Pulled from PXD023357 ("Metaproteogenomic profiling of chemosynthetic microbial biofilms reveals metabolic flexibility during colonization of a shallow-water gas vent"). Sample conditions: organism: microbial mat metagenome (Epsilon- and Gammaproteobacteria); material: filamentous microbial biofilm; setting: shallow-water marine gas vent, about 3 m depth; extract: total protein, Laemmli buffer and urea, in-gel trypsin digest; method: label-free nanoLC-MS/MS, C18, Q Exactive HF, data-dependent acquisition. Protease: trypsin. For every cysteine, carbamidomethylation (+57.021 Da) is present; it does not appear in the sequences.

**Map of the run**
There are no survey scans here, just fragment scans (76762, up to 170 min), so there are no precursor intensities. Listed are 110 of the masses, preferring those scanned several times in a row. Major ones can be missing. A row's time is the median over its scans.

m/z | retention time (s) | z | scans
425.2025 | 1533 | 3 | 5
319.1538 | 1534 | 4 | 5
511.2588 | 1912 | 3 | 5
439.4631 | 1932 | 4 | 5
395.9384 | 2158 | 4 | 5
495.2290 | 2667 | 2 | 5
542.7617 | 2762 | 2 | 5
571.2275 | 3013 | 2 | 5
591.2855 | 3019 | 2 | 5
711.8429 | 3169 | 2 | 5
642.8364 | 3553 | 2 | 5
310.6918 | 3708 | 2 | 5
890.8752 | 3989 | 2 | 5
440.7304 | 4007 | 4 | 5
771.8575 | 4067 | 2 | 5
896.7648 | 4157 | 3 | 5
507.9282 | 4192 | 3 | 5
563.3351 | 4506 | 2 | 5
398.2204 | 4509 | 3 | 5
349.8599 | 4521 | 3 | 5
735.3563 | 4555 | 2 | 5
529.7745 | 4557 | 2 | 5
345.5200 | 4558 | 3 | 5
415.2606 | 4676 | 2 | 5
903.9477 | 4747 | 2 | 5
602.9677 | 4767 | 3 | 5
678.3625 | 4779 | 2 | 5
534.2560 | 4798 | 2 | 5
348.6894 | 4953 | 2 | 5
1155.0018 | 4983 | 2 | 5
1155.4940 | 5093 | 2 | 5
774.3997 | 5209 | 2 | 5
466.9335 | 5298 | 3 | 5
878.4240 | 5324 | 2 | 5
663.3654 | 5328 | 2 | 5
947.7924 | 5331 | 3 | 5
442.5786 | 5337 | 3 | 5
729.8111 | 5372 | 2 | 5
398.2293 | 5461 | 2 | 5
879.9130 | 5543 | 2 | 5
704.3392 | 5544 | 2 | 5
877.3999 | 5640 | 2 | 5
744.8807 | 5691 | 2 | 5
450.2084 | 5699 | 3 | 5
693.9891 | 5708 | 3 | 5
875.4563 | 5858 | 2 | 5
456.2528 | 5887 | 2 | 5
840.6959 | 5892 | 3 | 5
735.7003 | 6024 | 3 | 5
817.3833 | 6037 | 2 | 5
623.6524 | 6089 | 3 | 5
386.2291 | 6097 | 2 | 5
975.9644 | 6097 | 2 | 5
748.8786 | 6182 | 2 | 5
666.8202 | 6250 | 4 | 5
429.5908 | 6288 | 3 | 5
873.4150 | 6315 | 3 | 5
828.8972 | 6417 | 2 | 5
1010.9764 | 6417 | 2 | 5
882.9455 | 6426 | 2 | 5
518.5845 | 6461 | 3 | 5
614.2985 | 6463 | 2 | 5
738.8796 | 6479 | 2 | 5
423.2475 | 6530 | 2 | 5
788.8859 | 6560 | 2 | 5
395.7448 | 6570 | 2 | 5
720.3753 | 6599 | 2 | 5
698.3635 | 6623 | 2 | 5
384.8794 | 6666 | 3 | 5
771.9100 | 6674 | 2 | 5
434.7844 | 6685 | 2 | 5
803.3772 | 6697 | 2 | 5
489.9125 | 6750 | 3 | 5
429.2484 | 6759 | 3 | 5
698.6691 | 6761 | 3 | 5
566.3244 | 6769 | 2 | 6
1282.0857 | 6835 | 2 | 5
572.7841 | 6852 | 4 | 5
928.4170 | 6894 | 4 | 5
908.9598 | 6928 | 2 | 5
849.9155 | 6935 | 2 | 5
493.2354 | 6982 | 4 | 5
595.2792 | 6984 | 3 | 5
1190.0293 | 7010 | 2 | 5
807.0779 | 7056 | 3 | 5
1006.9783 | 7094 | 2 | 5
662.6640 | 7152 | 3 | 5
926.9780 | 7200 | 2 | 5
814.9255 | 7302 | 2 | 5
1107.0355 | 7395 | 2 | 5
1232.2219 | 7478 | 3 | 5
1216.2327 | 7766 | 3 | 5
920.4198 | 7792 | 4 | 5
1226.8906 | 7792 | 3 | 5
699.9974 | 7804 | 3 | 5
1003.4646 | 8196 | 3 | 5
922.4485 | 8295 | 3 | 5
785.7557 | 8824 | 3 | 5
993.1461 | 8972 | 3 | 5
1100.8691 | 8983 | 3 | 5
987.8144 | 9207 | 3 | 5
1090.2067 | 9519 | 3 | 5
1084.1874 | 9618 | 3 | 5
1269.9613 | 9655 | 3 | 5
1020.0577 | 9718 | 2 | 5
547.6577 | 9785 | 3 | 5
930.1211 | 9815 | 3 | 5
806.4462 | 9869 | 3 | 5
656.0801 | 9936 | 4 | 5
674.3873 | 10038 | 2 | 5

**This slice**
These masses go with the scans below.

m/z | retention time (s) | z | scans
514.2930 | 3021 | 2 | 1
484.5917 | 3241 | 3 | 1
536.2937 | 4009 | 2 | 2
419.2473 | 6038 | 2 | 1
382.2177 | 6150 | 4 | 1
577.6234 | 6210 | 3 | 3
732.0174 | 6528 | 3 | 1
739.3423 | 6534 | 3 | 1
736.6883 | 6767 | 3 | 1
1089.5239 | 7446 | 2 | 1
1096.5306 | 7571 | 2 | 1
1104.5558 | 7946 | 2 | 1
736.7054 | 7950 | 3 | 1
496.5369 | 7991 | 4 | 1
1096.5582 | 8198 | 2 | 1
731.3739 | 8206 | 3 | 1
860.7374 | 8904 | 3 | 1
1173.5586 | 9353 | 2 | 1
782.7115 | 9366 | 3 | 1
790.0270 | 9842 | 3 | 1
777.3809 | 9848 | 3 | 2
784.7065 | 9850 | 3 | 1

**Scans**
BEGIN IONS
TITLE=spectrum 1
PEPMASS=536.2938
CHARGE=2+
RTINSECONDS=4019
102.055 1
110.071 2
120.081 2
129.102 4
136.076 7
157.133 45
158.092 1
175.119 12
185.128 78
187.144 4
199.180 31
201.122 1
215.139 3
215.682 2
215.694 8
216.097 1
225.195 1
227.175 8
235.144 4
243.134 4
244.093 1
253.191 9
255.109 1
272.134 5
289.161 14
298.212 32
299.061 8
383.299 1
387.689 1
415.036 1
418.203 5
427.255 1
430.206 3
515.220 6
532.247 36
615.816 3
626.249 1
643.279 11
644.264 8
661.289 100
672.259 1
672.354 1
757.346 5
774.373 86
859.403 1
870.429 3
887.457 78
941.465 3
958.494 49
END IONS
Putative peptide: IALIENENR (confidence 99%)
Peak labels: 102.055 (imm. E), 157.133 (a2+), 158.092 (y1-NH3+), 175.119 (y1+), 185.128 (b2+), 199.180 (int(LI-CO)), 215.139 (int(IE-CO)), 216.097 (int(EN-CO)), 227.175 (int(LI)), 243.134 (int(IE)), 244.093 (int(EN)), 272.134 (y2-NH3+), 289.161 (y2+), 298.212 (b3+), 387.689 (y6++), 418.203 (y3+), 427.255 (int(ALIE)), 515.220 (y4-NH3+), 532.247 (y4+), 643.279 (y5-H2O+), 644.264 (y5-NH3+), 661.289 (y5+), 757.346 (y6-NH3+), 774.373 (y6+), 870.429 (y7-NH3+), 887.457 (y7+), 941.465 (y8-NH3+), 958.494 (y8+)

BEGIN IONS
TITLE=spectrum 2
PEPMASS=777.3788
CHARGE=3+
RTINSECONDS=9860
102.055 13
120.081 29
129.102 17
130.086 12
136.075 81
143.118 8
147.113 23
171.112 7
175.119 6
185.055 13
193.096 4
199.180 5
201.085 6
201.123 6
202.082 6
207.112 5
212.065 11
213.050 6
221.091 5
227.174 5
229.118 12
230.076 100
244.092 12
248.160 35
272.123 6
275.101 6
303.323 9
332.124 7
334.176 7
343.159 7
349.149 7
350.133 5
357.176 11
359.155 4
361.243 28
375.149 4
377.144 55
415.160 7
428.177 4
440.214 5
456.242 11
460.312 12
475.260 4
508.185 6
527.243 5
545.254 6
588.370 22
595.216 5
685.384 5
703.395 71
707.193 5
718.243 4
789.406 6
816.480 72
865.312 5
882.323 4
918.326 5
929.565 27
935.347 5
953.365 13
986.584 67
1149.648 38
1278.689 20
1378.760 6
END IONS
Putative peptide: DNFMSSAEAVEYGLIDQVLTK (confidence 99%)
Peak labels: 102.055 (imm. E), 120.081 (imm. F), 129.102 (y1-H2O+), 130.086 (y1-NH3+), 136.075 (imm. Y), 143.118 (int(AV-CO)), 147.113 (y1+), 171.112 (int(AV)), 193.096 (int(YG-CO)), 199.180 (int(LI-CO)), 201.085 (int(AE)), 201.123 (int(VE-CO)), 202.082 (a2+), 212.065 (b2-H2O+), 213.050 (b2-NH3+), 221.091 (int(YG)), 227.174 (int(LI)), 229.118 (int(VE)), 230.076 (b2+), 244.092 (int(DQ)), 248.160 (y2+), 272.123 (int(AEA)), 332.124 (int(EYG-H2O)), 334.176 (int(YGL)), 343.159 (int(DQV)), 349.149 (a3+), 350.133 (int(EYG)), 357.176 (int(IDQ)), 359.155 (int(SAEA)), 361.243 (y3+), 375.149 (int(SSAE)), 377.144 (b3+), 456.242 (int(IDQV)), 460.312 (y4+), 508.185 (b4+), 588.370 (y5+), 595.216 (b5+), 685.384 (y6-H2O+), 703.395 (y6+), 816.480 (y7+), 882.323 (b8+), 929.565 (y8+), 935.347 (b9-H2O+), 953.365 (b9+), 986.584 (y9+), 1149.648 (y10+), 1278.689 (y11+)

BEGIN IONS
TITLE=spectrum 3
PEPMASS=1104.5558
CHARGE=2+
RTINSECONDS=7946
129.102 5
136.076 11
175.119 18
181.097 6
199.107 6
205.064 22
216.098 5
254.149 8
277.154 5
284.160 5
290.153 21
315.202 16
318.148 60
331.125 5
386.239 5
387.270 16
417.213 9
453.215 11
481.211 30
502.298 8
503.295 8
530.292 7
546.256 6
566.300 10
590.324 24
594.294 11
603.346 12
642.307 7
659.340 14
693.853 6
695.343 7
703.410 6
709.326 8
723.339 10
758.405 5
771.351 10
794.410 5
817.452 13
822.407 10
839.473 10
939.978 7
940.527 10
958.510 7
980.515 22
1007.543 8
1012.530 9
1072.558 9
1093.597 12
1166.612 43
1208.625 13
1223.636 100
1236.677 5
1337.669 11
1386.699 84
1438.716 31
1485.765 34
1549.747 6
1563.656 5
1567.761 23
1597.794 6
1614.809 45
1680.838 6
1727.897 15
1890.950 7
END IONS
Putative peptide: M(ox)GLYIEVYGPETHVTDIVR (confidence 99%)
Peak labels: 136.076 (imm. Y), 175.119 (y1+), 205.064 (b2+), 254.149 (b3-CH4SO+), 277.154 (int(LY)), 290.153 (a3+), 318.148 (b3+), 387.270 (y3+), 417.213 (b4-CH4SO+), 453.215 (a4+), 481.211 (b4+), 502.298 (y4+), 530.292 (b5-CH4SO+), 566.300 (a5+), 594.294 (b5+), 603.346 (y5+), 659.340 (b6-CH4SO+), 693.853 (y12++), 695.343 (a6+), 723.339 (b6+), 758.405 (b7-CH4SO+), 794.410 (a7+), 822.407 (b7+), 839.473 (y7+), 940.527 (y8+), 1072.558 (precursor-CH4SO++), 1166.612 (y10+), 1223.636 (y11+), 1386.699 (y12+), 1485.765 (y13+), 1597.794 (y14-NH3+), 1614.809 (y14+), 1727.897 (y15+), 1890.950 (y16+)

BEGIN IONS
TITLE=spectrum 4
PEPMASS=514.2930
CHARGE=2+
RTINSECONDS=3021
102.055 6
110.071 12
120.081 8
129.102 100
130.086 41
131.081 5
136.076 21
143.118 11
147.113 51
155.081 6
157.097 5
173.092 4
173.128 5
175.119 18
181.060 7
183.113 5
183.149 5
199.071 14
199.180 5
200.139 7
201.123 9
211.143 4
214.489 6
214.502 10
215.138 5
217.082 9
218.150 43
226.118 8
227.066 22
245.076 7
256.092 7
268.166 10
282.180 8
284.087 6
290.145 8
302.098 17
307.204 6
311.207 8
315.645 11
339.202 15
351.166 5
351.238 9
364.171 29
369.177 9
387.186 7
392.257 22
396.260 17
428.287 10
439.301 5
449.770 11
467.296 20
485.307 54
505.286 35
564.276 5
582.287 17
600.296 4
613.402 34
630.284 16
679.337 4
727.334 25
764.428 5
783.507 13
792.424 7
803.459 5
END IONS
Putative peptide: EDGLKGPLAK (confidence 99%)
Peak labels: 102.055 (a1+), 129.102 (y1-H2O+), 130.086 (y1-NH3+), 147.113 (y1+), 155.081 (int(GP)), 183.149 (int(PL-CO)), 200.139 (y2-H2O+), 201.123 (y2-NH3+), 211.143 (int(PL)), 217.082 (a2+), 218.150 (y2+), 227.066 (b2-H2O+), 245.076 (b2+), 268.166 (int(GPL)), 282.180 (int(PLA)), 284.087 (b3-H2O+), 302.098 (b3+), 307.204 (y6++), 339.202 (int(GPLA)), 392.257 (y8++), 396.260 (int(LKGP)), 428.287 (y4+), 449.770 (y9++), 485.307 (y5+), 505.286 (precursor-H2O++), 582.287 (b6-H2O+), 600.296 (b6+), 613.402 (y6+), 679.337 (b7-H2O+), 783.507 (y8+), 792.424 (b8-H2O+)

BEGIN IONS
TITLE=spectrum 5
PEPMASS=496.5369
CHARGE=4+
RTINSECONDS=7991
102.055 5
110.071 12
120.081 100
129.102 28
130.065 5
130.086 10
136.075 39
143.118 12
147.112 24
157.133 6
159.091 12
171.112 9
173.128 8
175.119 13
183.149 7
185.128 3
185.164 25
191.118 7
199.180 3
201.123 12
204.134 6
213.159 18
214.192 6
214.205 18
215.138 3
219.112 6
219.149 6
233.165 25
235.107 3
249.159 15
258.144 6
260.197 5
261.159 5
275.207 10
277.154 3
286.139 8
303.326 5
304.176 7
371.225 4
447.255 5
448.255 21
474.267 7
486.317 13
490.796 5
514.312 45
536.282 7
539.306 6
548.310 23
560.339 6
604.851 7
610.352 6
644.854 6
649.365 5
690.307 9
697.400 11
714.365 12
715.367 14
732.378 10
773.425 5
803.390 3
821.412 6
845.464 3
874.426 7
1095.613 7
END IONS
Putative peptide: VIVASGTFLN(deam)GLIHIGDKK (confidence 99%)
Peak labels: 110.071 (imm. H), 120.081 (imm. F), 129.102 (y1-H2O+), 130.086 (y1-NH3+), 147.112 (y1+), 185.164 (a2+), 213.159 (b2+), 258.144 (int(VAS)), 275.207 (y2+), 286.139 (int(LN(deam)G)), 371.225 (int(IVAS)), 447.255 (y4+), 490.796 (y9++), 539.306 (y10-H2O++), 548.310 (y10++), 560.339 (y5+), 604.851 (y11++), 610.352 (b7-H2O+), 697.400 (y6+), 1095.613 (y10+)

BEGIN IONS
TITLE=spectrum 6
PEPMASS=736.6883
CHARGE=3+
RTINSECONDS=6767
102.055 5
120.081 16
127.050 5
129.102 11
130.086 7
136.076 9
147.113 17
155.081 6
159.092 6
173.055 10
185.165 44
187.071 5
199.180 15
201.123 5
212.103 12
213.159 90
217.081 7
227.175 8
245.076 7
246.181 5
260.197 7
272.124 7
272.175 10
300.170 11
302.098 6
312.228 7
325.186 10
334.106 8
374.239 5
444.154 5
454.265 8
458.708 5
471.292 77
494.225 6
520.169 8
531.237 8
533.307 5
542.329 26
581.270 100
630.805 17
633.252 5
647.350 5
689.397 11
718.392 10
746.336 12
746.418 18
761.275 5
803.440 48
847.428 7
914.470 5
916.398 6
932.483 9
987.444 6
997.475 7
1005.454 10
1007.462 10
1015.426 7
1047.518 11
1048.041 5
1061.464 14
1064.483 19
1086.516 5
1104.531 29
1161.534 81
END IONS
Putative peptide: no reliable match

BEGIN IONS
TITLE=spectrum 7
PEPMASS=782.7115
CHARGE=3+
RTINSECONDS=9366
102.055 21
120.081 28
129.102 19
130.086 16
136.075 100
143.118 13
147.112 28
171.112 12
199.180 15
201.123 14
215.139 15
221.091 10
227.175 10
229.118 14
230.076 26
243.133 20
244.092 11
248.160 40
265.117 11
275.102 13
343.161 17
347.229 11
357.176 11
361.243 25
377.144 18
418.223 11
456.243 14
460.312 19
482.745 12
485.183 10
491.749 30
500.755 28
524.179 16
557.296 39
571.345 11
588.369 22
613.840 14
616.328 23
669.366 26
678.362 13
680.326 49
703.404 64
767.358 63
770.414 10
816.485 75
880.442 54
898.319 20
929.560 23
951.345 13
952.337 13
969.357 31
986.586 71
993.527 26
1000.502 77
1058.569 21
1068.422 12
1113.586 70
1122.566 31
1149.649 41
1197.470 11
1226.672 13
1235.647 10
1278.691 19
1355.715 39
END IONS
Compared with scan 2, the neutral mass is about 16.00 Da heavier. Recurring here: that scan's y3+, y4+, y5+, y7+, y8+, y9+, y10+ and y11+. Shifted by that mass: scan 2's b4+ to 524.179, b8+ to 898.319, b9+ to 969.357.
Putative peptide: DNFM(ox)SSAEAVEYGLIDQVLTK (confidence 99%)
Peak labels: 102.055 (imm. E), 120.081 (imm. F), 129.102 (y1-H2O+), 130.086 (y1-NH3+), 136.075 (imm. Y), 143.118 (int(AV-CO)), 147.112 (y1+), 171.112 (int(AV)), 199.180 (int(LI-CO)), 201.123 (int(VE-CO)), 215.139 (int(LT)), 221.091 (int(YG)), 227.175 (int(LI)), 229.118 (int(VE)), 230.076 (b2+), 244.092 (int(DQ)), 248.160 (y2+), 343.161 (int(DQV)), 357.176 (int(IDQ)), 361.243 (y3+), 377.144 (b3+), 456.243 (int(IDQV)), 460.312 (y4+), 524.179 (b4+), 571.345 (y5-NH3+), 588.369 (y5+), 816.485 (y7+), 898.319 (b8+), 929.560 (y8+), 951.345 (b9-H2O+), 952.337 (b9-NH3+), 969.357 (b9+), 986.586 (y9+), 1068.422 (b10+), 1149.649 (y10+), 1197.470 (b11+), 1278.691 (y11+)
Likely co-fragmented peptide: ARQEAITTELIEIISGM(ox)ESLK [z=3] - 347.229 (y3+), 669.366 (b6+), 680.326 (y6+), 767.358 (y7+), 770.414 (b7+), 880.442 (y8+), 993.527 (y9+), 1000.502 (b9+), 1113.586 (b10+), 1122.566 (y10+), 1226.672 (b11+), 1235.647 (y11+), 1355.715 (b12+)

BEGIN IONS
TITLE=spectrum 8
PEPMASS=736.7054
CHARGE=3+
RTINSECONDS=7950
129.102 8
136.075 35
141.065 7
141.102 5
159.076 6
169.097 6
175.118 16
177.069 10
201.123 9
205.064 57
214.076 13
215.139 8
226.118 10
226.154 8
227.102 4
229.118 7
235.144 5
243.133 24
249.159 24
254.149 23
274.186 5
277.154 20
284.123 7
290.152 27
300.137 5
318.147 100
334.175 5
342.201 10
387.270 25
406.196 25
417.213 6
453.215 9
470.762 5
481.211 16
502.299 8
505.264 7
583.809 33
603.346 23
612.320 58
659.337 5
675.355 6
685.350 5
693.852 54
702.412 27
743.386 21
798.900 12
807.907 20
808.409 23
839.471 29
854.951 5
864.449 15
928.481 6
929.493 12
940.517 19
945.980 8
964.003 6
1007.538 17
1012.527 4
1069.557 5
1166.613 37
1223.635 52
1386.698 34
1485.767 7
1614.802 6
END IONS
The same neutral mass as scan 3, at another charge and at about the same time. The peaks in common include scan 3's y7+, y8+, y10+, y11+, y12+, y12++, y13+ and y14+.
Putative peptide: M(ox)GLYIEVYGPETHVTDIVR (confidence 99%)
Peak labels: 136.075 (imm. Y), 141.065 (b2-CH4SO+), 175.118 (y1+), 177.069 (a2+), 201.123 (int(VT)), 205.064 (b2+), 215.139 (int(IE-CO)), 227.102 (int(PE)), 229.118 (int(EV)), 243.133 (int(IE)), 249.159 (int(LY-CO)), 254.149 (b3-CH4SO+), 274.186 (y2+), 277.154 (int(LY)), 284.123 (int(GPE)), 290.152 (a3+), 300.137 (b3-H2O+), 318.147 (b3+), 334.175 (int(GLY)), 342.201 (int(IEV)), 387.270 (y3+), 406.196 (int(YIE)), 417.213 (b4-CH4SO+), 453.215 (a4+), 470.762 (y8++), 481.211 (b4+), 502.299 (y4+), 505.264 (int(YIEV)), 583.809 (y10++), 603.346 (y5+), 612.320 (y11++), 659.337 (b6-CH4SO+), 693.852 (y12++), 702.412 (y6+), 743.386 (y13++), 798.900 (y14-H2O++), 807.907 (y14++), 808.409 (y14++ iso1), 839.471 (y7+), 864.449 (y15++), 940.517 (y8+), 945.980 (y16++), 1069.557 (y9+), 1166.613 (y10+), 1223.635 (y11+), 1386.698 (y12+), 1485.767 (y13+), 1614.802 (y14+)

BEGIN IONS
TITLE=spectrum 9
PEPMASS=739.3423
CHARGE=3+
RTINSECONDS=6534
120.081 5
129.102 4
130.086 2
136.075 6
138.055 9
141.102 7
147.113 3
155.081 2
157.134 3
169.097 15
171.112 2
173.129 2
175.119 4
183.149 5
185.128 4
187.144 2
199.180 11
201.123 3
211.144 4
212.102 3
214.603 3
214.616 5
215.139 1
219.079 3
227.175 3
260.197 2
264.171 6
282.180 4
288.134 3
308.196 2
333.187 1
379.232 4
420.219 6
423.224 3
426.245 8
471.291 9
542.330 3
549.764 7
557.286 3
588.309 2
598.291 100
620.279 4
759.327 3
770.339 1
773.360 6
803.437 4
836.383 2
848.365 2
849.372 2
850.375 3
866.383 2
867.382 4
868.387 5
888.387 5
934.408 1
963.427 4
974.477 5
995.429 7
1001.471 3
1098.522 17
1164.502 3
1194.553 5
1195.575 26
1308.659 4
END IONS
Putative peptide: IIDGM(ox)GESTAVGDEGGFAPNLK and a sodium ion in place of a proton (+21.982 Da), position not fixed by the fragments (confidence 40%)
Peak labels: 120.081 (imm. F), 129.102 (y1-H2O+), 130.086 (y1-NH3+), 147.113 (y1+), 199.180 (a2+), 227.175 (b2+), 260.197 (y2+), 471.291 (y4+), 542.330 (y5+), 803.437 (y8+), 963.427 (y20-CH4SO++), 995.429 (y20++)

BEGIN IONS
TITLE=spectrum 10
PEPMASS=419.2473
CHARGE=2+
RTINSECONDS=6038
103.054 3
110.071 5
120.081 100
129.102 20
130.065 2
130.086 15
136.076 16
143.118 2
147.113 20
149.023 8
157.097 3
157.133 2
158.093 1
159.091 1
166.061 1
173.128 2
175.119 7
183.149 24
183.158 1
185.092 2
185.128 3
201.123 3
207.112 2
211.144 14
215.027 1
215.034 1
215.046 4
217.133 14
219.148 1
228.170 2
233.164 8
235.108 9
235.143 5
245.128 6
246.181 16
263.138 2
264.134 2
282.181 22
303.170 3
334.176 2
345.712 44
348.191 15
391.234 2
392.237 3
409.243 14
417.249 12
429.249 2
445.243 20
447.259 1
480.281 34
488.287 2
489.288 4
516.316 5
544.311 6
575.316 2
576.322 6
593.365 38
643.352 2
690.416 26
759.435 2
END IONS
Putative peptide: FPIAYVK (confidence 99%)
Peak labels: 120.081 (imm. F), 129.102 (y1-H2O+), 130.086 (y1-NH3+), 136.076 (imm. Y), 147.113 (y1+), 157.133 (int(IA-CO)), 183.149 (int(PI-CO)), 185.128 (int(IA)), 207.112 (int(AY-CO)), 211.144 (int(PI)), 217.133 (a2+), 228.170 (y2-H2O+), 235.108 (int(AY)), 235.143 (int(YV-CO)), 245.128 (b2+), 246.181 (y2+), 263.138 (int(YV)), 282.181 (int(PIA)), 334.176 (int(AYV)), 345.712 (y6++), 348.191 (int(IAY)), 391.234 (y3-H2O+), 409.243 (y3+), 429.249 (b4+), 445.243 (int(PIAY)), 447.259 (int(IAYV)), 480.281 (y4+), 544.311 (int(PIAYV)), 593.365 (y5+), 690.416 (y6+)

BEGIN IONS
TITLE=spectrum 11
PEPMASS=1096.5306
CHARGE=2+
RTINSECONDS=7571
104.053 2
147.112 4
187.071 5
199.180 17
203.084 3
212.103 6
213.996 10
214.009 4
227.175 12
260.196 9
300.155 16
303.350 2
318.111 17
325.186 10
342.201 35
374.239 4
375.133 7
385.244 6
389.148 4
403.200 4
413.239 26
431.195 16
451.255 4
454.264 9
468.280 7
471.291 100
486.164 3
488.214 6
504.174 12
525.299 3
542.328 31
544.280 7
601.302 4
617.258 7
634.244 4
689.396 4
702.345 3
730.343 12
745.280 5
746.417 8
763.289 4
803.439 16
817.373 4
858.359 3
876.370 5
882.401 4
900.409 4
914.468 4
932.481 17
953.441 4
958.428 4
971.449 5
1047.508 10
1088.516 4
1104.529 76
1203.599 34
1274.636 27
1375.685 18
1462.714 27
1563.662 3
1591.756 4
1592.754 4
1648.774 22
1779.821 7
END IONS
Putative peptide: unidentified

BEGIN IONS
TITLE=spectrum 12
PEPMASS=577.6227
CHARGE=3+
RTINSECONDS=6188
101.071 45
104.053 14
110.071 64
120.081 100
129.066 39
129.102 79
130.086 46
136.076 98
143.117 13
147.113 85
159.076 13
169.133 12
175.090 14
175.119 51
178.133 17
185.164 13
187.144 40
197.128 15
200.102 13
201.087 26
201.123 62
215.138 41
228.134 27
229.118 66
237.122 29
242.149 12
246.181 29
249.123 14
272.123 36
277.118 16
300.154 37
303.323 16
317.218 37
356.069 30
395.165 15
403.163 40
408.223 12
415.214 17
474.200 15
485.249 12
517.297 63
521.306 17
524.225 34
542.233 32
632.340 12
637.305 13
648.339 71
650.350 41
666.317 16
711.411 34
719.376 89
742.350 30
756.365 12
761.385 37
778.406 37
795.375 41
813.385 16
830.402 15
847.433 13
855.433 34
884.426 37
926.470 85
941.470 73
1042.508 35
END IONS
Putative peptide: EQHFITGAQAMAEAVK (confidence 99%)
Peak labels: 101.071 (imm. Q), 104.053 (imm. M), 110.071 (imm. H), 120.081 (imm. F), 129.102 (y1-H2O+), 130.086 (y1-NH3+), 147.113 (y1+), 246.181 (y2+), 272.123 (int(AEA)), 300.154 (int(EAV)), 317.218 (y3+), 395.165 (b3+), 403.163 (int(AMAE)), 415.214 (y8-H2O++), 517.297 (y5+), 524.225 (b4-H2O+), 542.233 (b4+), 637.305 (b5-H2O+), 648.339 (y6+), 719.376 (y7+), 756.365 (b6+), 795.375 (b7-H2O+), 813.385 (b7+), 830.402 (y8-NH3+), 847.433 (y8+), 884.426 (b8+)

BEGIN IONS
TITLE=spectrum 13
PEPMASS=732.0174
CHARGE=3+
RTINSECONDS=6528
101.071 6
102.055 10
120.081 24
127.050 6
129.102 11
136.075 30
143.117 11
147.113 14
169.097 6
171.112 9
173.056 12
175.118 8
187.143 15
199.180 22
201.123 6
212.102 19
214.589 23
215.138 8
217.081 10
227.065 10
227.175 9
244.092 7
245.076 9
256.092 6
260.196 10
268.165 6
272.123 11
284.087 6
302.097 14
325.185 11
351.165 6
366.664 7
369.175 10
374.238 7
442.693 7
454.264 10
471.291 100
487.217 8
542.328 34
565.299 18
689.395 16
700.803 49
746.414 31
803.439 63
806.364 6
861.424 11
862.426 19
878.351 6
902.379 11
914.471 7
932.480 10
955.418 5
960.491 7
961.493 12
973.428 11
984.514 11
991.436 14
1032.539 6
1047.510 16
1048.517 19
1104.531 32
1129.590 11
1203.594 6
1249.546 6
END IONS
Putative peptide: IIDGM(ox)GESTAVGDEGGFAPNLK (confidence 99%)
Peak labels: 102.055 (imm. E), 120.081 (imm. F), 129.102 (y1-H2O+), 143.117 (int(AV-CO)), 147.113 (y1+), 169.097 (int(AP)), 171.112 (int(AV)), 173.056 (int(DG)), 199.180 (a2+), 212.102 (int(PN)), 217.081 (int(ES)), 227.065 (int(DE-H2O)), 227.175 (b2+), 244.092 (int(EGG)), 245.076 (int(DE)), 260.196 (y2+), 272.123 (int(VGD)), 284.087 (int(GDE-H2O)), 302.097 (int(GDE)), 325.185 (int(PNL)), 374.238 (y3+), 454.264 (y4-NH3+), 471.291 (y4+), 542.328 (y5+), 689.395 (y6+), 746.414 (y7+), 803.439 (y8+), 914.471 (y9-H2O+), 932.480 (y9+), 973.428 (b10-H2O+), 991.436 (b10+), 1047.510 (y10+), 1048.517 (y10+ iso1), 1104.531 (y11+), 1203.594 (y12+)

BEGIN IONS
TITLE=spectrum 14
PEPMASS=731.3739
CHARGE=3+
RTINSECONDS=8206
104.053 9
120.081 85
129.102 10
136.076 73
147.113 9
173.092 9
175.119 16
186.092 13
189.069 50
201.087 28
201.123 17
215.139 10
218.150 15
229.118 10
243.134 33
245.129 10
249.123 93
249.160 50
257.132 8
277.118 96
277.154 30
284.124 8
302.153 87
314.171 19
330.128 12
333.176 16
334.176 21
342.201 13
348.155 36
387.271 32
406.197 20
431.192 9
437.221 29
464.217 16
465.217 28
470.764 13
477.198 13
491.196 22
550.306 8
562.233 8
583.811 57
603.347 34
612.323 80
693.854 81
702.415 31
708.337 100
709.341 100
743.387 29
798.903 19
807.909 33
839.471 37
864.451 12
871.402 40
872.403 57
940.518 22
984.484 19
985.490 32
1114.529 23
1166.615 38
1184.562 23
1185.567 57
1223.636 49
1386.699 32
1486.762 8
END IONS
Against scan 8, this peptide measures about 15.99 Da lighter. Recurring here: scan 8's y10++, y11+, y11++, y12+, y12++, y13++, y14++ and y15++. Moved by the same mass: that scan's b2+ to 189.069, b3+ to 302.153, b4+ to 465.217.
Putative peptide: MGLYIEVYGPETHVTDIVR (confidence 99%)
Peak labels: 104.053 (imm. M), 136.076 (imm. Y), 175.119 (y1+), 189.069 (b2+), 201.123 (int(VT)), 215.139 (int(IE-CO)), 229.118 (int(EV)), 243.134 (int(IE)), 249.160 (int(LY-CO)), 277.154 (int(LY)), 284.124 (int(GPE)), 302.153 (b3+), 334.176 (int(GLY)), 342.201 (int(IEV)), 387.271 (y3+), 406.197 (int(YIE)), 437.221 (a4+), 465.217 (b4+), 470.764 (y8++), 583.811 (y10++), 603.347 (y5+), 612.323 (y11++), 693.854 (y12++), 702.415 (y6+), 743.387 (y13++), 798.903 (y14-H2O++), 807.909 (y14++), 839.471 (y7+), 864.451 (y15++), 940.518 (y8+), 1166.615 (y10+), 1223.636 (y11+), 1386.699 (y12+)
Likely co-fragmented peptide: FEAELYPFMDAK [z=2] - 147.113 (y1+), 218.150 (y2+), 277.118 (b2+), 333.176 (y3+), 348.155 (b3+), 464.217 (y4+), 477.198 (b4+), 708.337 (y6+), 871.402 (y7+), 984.484 (y8+), 1184.562 (y10+)

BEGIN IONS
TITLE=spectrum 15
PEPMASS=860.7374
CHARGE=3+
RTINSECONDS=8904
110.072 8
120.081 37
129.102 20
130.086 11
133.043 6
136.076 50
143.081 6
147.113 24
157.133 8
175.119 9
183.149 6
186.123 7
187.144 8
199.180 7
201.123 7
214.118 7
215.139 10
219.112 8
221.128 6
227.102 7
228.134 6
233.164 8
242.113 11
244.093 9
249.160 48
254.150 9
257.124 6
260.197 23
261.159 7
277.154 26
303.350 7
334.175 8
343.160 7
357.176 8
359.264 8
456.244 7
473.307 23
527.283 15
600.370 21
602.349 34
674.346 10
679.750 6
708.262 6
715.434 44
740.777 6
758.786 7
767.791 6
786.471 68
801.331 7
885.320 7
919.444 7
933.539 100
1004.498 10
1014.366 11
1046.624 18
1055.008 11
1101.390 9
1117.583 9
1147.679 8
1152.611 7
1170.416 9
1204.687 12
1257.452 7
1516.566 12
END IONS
Putative peptide: YLGSCSGCESSSTGTLFAIENVLK (confidence 99%)
Peak labels: 120.081 (imm. F), 129.102 (y1-H2O+), 130.086 (y1-NH3+), 133.043 (imm. C(cam)), 136.076 (imm. Y), 147.113 (y1+), 186.123 (int(NV-CO)), 187.144 (int(TL-CO)), 214.118 (int(NV)), 215.139 (int(TL)), 219.112 (int(FA)), 233.164 (int(LF-CO)), 244.093 (int(EN)), 249.160 (a2+), 260.197 (y2+), 261.159 (int(LF)), 277.154 (b2+), 334.175 (b3+), 343.160 (int(ENV)), 357.176 (int(IEN)), 359.264 (y3+), 456.244 (int(IENV)), 473.307 (y4+), 602.349 (y5+), 715.434 (y6+), 786.471 (y7+), 885.320 (b8+), 919.444 (y17-H2O++), 933.539 (y8+), 1014.366 (b9+), 1046.624 (y9+), 1101.390 (b10+), 1147.679 (y10+), 1170.416 (b11-H2O+), 1204.687 (y11+), 1257.452 (b12-H2O+), 1516.566 (b15-H2O+)

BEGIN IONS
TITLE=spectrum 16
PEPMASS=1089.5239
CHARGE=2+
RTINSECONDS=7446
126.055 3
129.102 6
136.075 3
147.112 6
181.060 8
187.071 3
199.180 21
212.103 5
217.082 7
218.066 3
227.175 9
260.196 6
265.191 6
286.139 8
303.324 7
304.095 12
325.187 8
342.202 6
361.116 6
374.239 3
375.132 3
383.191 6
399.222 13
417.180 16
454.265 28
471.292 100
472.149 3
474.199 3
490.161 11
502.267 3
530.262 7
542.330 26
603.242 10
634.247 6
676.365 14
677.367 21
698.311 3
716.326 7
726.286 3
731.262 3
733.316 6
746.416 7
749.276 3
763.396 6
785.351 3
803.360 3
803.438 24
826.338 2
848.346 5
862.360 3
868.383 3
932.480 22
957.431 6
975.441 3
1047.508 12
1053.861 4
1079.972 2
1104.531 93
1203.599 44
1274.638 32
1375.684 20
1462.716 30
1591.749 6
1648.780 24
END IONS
Compared with scan 13, this peptide measures about 16.00 Da lighter. Shared peaks include scan 13's y4+, y5+, y7+, y8+, y9+, y10+, y11+ and y12+. Shifted by that mass: scan 13's b10+ to 975.441.
Putative peptide: IIDGMGESTAVGDEGGFAPNLK (confidence 99%)
Peak labels: 129.102 (y1-H2O+), 147.112 (y1+), 187.071 (int(GE)), 199.180 (a2+), 212.103 (int(PN)), 217.082 (int(ES)), 227.175 (b2+), 260.196 (y2+), 286.139 (int(IDG)), 304.095 (int(DGM)), 325.187 (int(PNL)), 342.202 (b3+), 361.116 (int(DGMG)), 374.239 (y3+), 375.132 (int(GMGE)), 399.222 (b4+), 417.180 (int(IDGM)), 454.265 (y4-NH3+), 471.292 (y4+), 502.267 (a5+), 530.262 (b5+), 542.330 (y5+), 698.311 (b7-H2O+), 716.326 (b7+), 746.416 (y7+), 785.351 (b8-H2O+), 803.360 (b8+), 803.438 (y8+), 932.480 (y9+), 957.431 (b10-H2O+), 975.441 (b10+), 1047.508 (y10+), 1104.531 (y11+), 1203.599 (y12+), 1274.638 (y13+), 1375.684 (y14+), 1462.716 (y15+), 1591.749 (y16+), 1648.780 (y17+)

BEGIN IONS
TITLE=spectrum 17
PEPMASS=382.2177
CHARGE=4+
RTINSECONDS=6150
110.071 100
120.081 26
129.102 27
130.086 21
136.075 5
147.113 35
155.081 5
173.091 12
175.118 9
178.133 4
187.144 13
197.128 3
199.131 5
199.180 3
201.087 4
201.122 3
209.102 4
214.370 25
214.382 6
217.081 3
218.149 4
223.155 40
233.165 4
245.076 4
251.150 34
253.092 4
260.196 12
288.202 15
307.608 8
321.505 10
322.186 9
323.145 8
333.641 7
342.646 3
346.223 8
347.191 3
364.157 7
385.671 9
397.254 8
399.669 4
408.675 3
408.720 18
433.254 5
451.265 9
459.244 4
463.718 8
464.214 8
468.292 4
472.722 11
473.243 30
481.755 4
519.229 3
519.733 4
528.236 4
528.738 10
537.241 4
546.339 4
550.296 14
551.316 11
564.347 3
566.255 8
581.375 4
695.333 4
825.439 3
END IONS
Putative peptide: HILSLHDELAHLK (confidence 50%); alternatively HILSLHDELAHIK (confidence 50%)
The I/L forms fit the peaks equally well.
Peak labels for the first candidate: 110.071 (imm. H), 129.102 (y1-H2O+), 130.086 (y1-NH3+), 147.113 (y1+), 199.131 (y3++), 201.122 (int(LS)), 209.102 (int(AH)), 217.081 (int(DE-CO)), 223.155 (a2+), 245.076 (int(DE)), 251.150 (b2+), 253.092 (int(HD)), 260.196 (y2+), 321.505 (y8+++), 322.186 (int(LAH)), 346.223 (b3-H2O+), 397.254 (y3+), 408.720 (b7++), 433.254 (b4-H2O+), 451.265 (b4+), 468.292 (y4+), 473.243 (b8++), 481.755 (y8++), 546.339 (b5-H2O+), 564.347 (b5+), 581.375 (y5+), 825.439 (y7+)

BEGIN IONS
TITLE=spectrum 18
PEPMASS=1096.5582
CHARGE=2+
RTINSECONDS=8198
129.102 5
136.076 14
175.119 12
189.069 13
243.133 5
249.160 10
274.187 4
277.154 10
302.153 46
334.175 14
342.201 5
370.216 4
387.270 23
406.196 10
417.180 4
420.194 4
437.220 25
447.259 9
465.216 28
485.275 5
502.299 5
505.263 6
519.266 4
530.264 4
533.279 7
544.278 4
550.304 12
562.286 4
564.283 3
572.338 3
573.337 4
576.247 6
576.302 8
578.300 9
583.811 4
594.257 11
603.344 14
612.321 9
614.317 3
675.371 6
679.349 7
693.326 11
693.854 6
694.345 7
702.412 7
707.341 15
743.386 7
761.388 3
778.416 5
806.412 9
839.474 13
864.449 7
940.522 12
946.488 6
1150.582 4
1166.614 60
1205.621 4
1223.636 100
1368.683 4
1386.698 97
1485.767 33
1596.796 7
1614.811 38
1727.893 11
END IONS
Same neutral mass as scan 14, in a different charge state and at about the same time. Shared peaks include scan 14's y10+, y10++, y11+, y11++, y12+, y12++, y13++ and y15++.
Putative peptide: MGLYIEVYGPETHVTDIVR (confidence 99%)
Peak labels: 136.076 (imm. Y), 175.119 (y1+), 189.069 (b2+), 243.133 (int(IE)), 249.160 (int(LY-CO)), 274.187 (y2+), 277.154 (int(LY)), 302.153 (b3+), 334.175 (int(GLY)), 342.201 (int(IEV)), 387.270 (y3+), 406.196 (int(YIE)), 437.220 (a4+), 447.259 (int(GLYI)), 465.216 (b4+), 485.275 (y4-NH3+), 502.299 (y4+), 505.263 (int(YIEV)), 550.304 (a5+), 578.300 (b5+), 583.811 (y10++), 603.344 (y5+), 612.321 (y11++), 679.349 (a6+), 693.854 (y12++), 702.412 (y6+), 707.341 (b6+), 743.386 (y13++), 778.416 (a7+), 806.412 (b7+), 839.474 (y7+), 864.449 (y15++), 940.522 (y8+), 1166.614 (y10+), 1205.621 (y11-H2O+), 1223.636 (y11+), 1368.683 (y12-H2O+), 1386.698 (y12+), 1485.767 (y13+), 1596.796 (y14-H2O+), 1614.811 (y14+), 1727.893 (y15+)

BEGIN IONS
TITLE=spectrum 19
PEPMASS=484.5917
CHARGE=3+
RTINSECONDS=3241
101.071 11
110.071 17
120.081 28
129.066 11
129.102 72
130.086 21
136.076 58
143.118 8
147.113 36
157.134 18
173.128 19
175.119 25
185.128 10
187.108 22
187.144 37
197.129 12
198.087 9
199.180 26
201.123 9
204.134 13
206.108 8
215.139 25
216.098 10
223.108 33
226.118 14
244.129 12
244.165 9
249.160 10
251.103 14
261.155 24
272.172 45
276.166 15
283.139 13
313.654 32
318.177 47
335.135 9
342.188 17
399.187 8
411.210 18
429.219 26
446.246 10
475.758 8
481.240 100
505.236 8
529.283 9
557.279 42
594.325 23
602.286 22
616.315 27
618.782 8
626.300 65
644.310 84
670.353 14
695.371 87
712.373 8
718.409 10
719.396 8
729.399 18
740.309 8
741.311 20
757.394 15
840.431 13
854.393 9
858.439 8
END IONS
Putative peptide: RNASQSITIYGNK (confidence 99%)
Peak labels: 101.071 (imm. Q), 129.102 (y1-H2O+), 130.086 (y1-NH3+), 136.076 (imm. Y), 147.113 (y1+), 173.128 (int(SI-CO)), 187.144 (int(IT-CO)), 197.129 (int(IT-H2O)), 198.087 (int(SQ-H2O)), 201.123 (int(SI)), 206.108 (b4-H2O++), 215.139 (int(IT)), 216.098 (int(SQ)), 244.129 (y2-NH3+), 261.155 (y2+), 313.654 (b6-H2O++), 318.177 (y3+), 335.135 (int(YGN)), 342.188 (b3+), 411.210 (b4-H2O+), 429.219 (b4+), 481.240 (y4+), 529.283 (a5+), 557.279 (b5+), 594.325 (y5+), 616.315 (a6+), 626.300 (b6-H2O+), 644.310 (b6+), 695.371 (y6+), 729.399 (a7+), 757.394 (b7+), 840.431 (b8-H2O+), 858.439 (b8+)

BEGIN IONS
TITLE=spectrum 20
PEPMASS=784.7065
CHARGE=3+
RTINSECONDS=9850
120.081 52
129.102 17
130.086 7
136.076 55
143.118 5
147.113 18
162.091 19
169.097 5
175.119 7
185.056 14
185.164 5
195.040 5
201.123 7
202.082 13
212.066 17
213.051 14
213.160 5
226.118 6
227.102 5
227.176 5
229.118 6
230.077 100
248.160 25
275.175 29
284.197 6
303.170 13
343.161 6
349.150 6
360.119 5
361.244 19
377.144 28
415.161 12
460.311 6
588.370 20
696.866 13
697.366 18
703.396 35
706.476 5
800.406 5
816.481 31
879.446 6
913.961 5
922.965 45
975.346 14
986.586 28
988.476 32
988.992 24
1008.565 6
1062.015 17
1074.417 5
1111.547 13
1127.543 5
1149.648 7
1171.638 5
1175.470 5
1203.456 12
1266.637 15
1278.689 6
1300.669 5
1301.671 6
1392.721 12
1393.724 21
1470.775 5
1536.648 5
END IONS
Putative peptide: none found

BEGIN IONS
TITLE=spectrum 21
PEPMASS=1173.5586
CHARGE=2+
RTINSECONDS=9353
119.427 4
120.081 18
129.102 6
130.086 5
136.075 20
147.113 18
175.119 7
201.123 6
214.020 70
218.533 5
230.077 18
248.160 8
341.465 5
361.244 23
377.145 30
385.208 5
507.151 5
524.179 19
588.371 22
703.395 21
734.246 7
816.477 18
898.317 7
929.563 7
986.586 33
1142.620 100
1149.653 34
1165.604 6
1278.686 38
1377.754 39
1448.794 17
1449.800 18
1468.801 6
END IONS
Same neutral mass as scan 7, at another charge and at about the same time. Shared peaks include that scan's y2+, y3+, y5+, y7+, y8+, y9+, y10+ and y11+.
Putative peptide: DNFM(ox)SSAEAVEYGLIDQVLTK (confidence 99%)
Peak labels: 120.081 (imm. F), 129.102 (y1-H2O+), 130.086 (y1-NH3+), 136.075 (imm. Y), 147.113 (y1+), 230.077 (b2+), 248.160 (y2+), 361.244 (y3+), 377.145 (b3+), 507.151 (b4-NH3+), 524.179 (b4+), 588.371 (y5+), 703.395 (y6+), 816.477 (y7+), 898.317 (b8+), 929.563 (y8+), 986.586 (y9+), 1149.653 (y10+), 1278.686 (y11+), 1377.754 (y12+), 1448.794 (y13+), 1449.800 (y13+ iso1)

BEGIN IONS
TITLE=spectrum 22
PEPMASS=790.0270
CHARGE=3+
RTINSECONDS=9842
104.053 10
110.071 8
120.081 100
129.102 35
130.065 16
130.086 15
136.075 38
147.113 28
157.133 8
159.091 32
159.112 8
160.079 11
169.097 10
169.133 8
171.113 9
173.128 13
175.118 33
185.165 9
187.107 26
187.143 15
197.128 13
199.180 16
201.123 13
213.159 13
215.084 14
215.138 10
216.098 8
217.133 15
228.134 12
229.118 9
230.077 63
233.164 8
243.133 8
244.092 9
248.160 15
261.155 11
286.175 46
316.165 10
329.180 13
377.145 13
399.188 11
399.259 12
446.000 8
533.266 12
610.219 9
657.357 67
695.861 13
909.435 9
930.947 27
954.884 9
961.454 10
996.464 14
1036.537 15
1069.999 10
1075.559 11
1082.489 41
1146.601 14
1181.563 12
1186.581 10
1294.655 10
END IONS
Putative peptide: DNFMSSAEAVEYGLIDQVLTK and a calcium ion in place of two protons (+37.947 Da), position not fixed by the fragments (confidence 40%)
Peak labels: 104.053 (imm. M), 120.081 (imm. F), 129.102 (y1-H2O+), 130.086 (y1-NH3+), 136.075 (imm. Y), 147.113 (y1+), 230.077 (b2+), 248.160 (y2+), 286.175 (y5-NH3++), 377.145 (b3+), 930.947 (y17++), 996.464 (y18++), 1069.999 (y19++)

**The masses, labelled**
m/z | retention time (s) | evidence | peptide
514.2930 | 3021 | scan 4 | EDGLKGPLAK
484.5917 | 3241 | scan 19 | RNASQSITIYGNK
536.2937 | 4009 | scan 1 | IALIENENR
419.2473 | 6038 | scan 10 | FPIAYVK
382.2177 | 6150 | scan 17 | HILSLHDELAHLK (I or L uncertain)
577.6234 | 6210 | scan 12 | EQHFITGAQAMAEAVK
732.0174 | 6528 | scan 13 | IIDGM(ox)GESTAVGDEGGFAPNLK
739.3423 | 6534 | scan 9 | IIDGM(ox)GESTAVGDEGGFAPNLK, carrying a sodium ion in place of a proton (+21.982 Da) at an undetermined site (only a guess)
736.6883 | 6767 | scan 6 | not assigned
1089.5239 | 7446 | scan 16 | IIDGMGESTAVGDEGGFAPNLK
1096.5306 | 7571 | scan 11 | not assigned
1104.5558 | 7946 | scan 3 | M(ox)GLYIEVYGPETHVTDIVR
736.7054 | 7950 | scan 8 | M(ox)GLYIEVYGPETHVTDIVR
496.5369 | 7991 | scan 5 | VIVASGTFLN(deam)GLIHIGDKK
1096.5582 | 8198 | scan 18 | MGLYIEVYGPETHVTDIVR
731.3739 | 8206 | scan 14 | MGLYIEVYGPETHVTDIVR
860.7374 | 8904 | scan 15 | YLGSCSGCESSSTGTLFAIENVLK
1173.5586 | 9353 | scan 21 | DNFM(ox)SSAEAVEYGLIDQVLTK
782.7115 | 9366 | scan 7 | DNFM(ox)SSAEAVEYGLIDQVLTK
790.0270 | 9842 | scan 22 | DNFMSSAEAVEYGLIDQVLTK with a calcium ion in place of two protons (+37.947 Da); the site is not settled (only a guess)
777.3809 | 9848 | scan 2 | DNFMSSAEAVEYGLIDQVLTK
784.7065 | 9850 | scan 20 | not assigned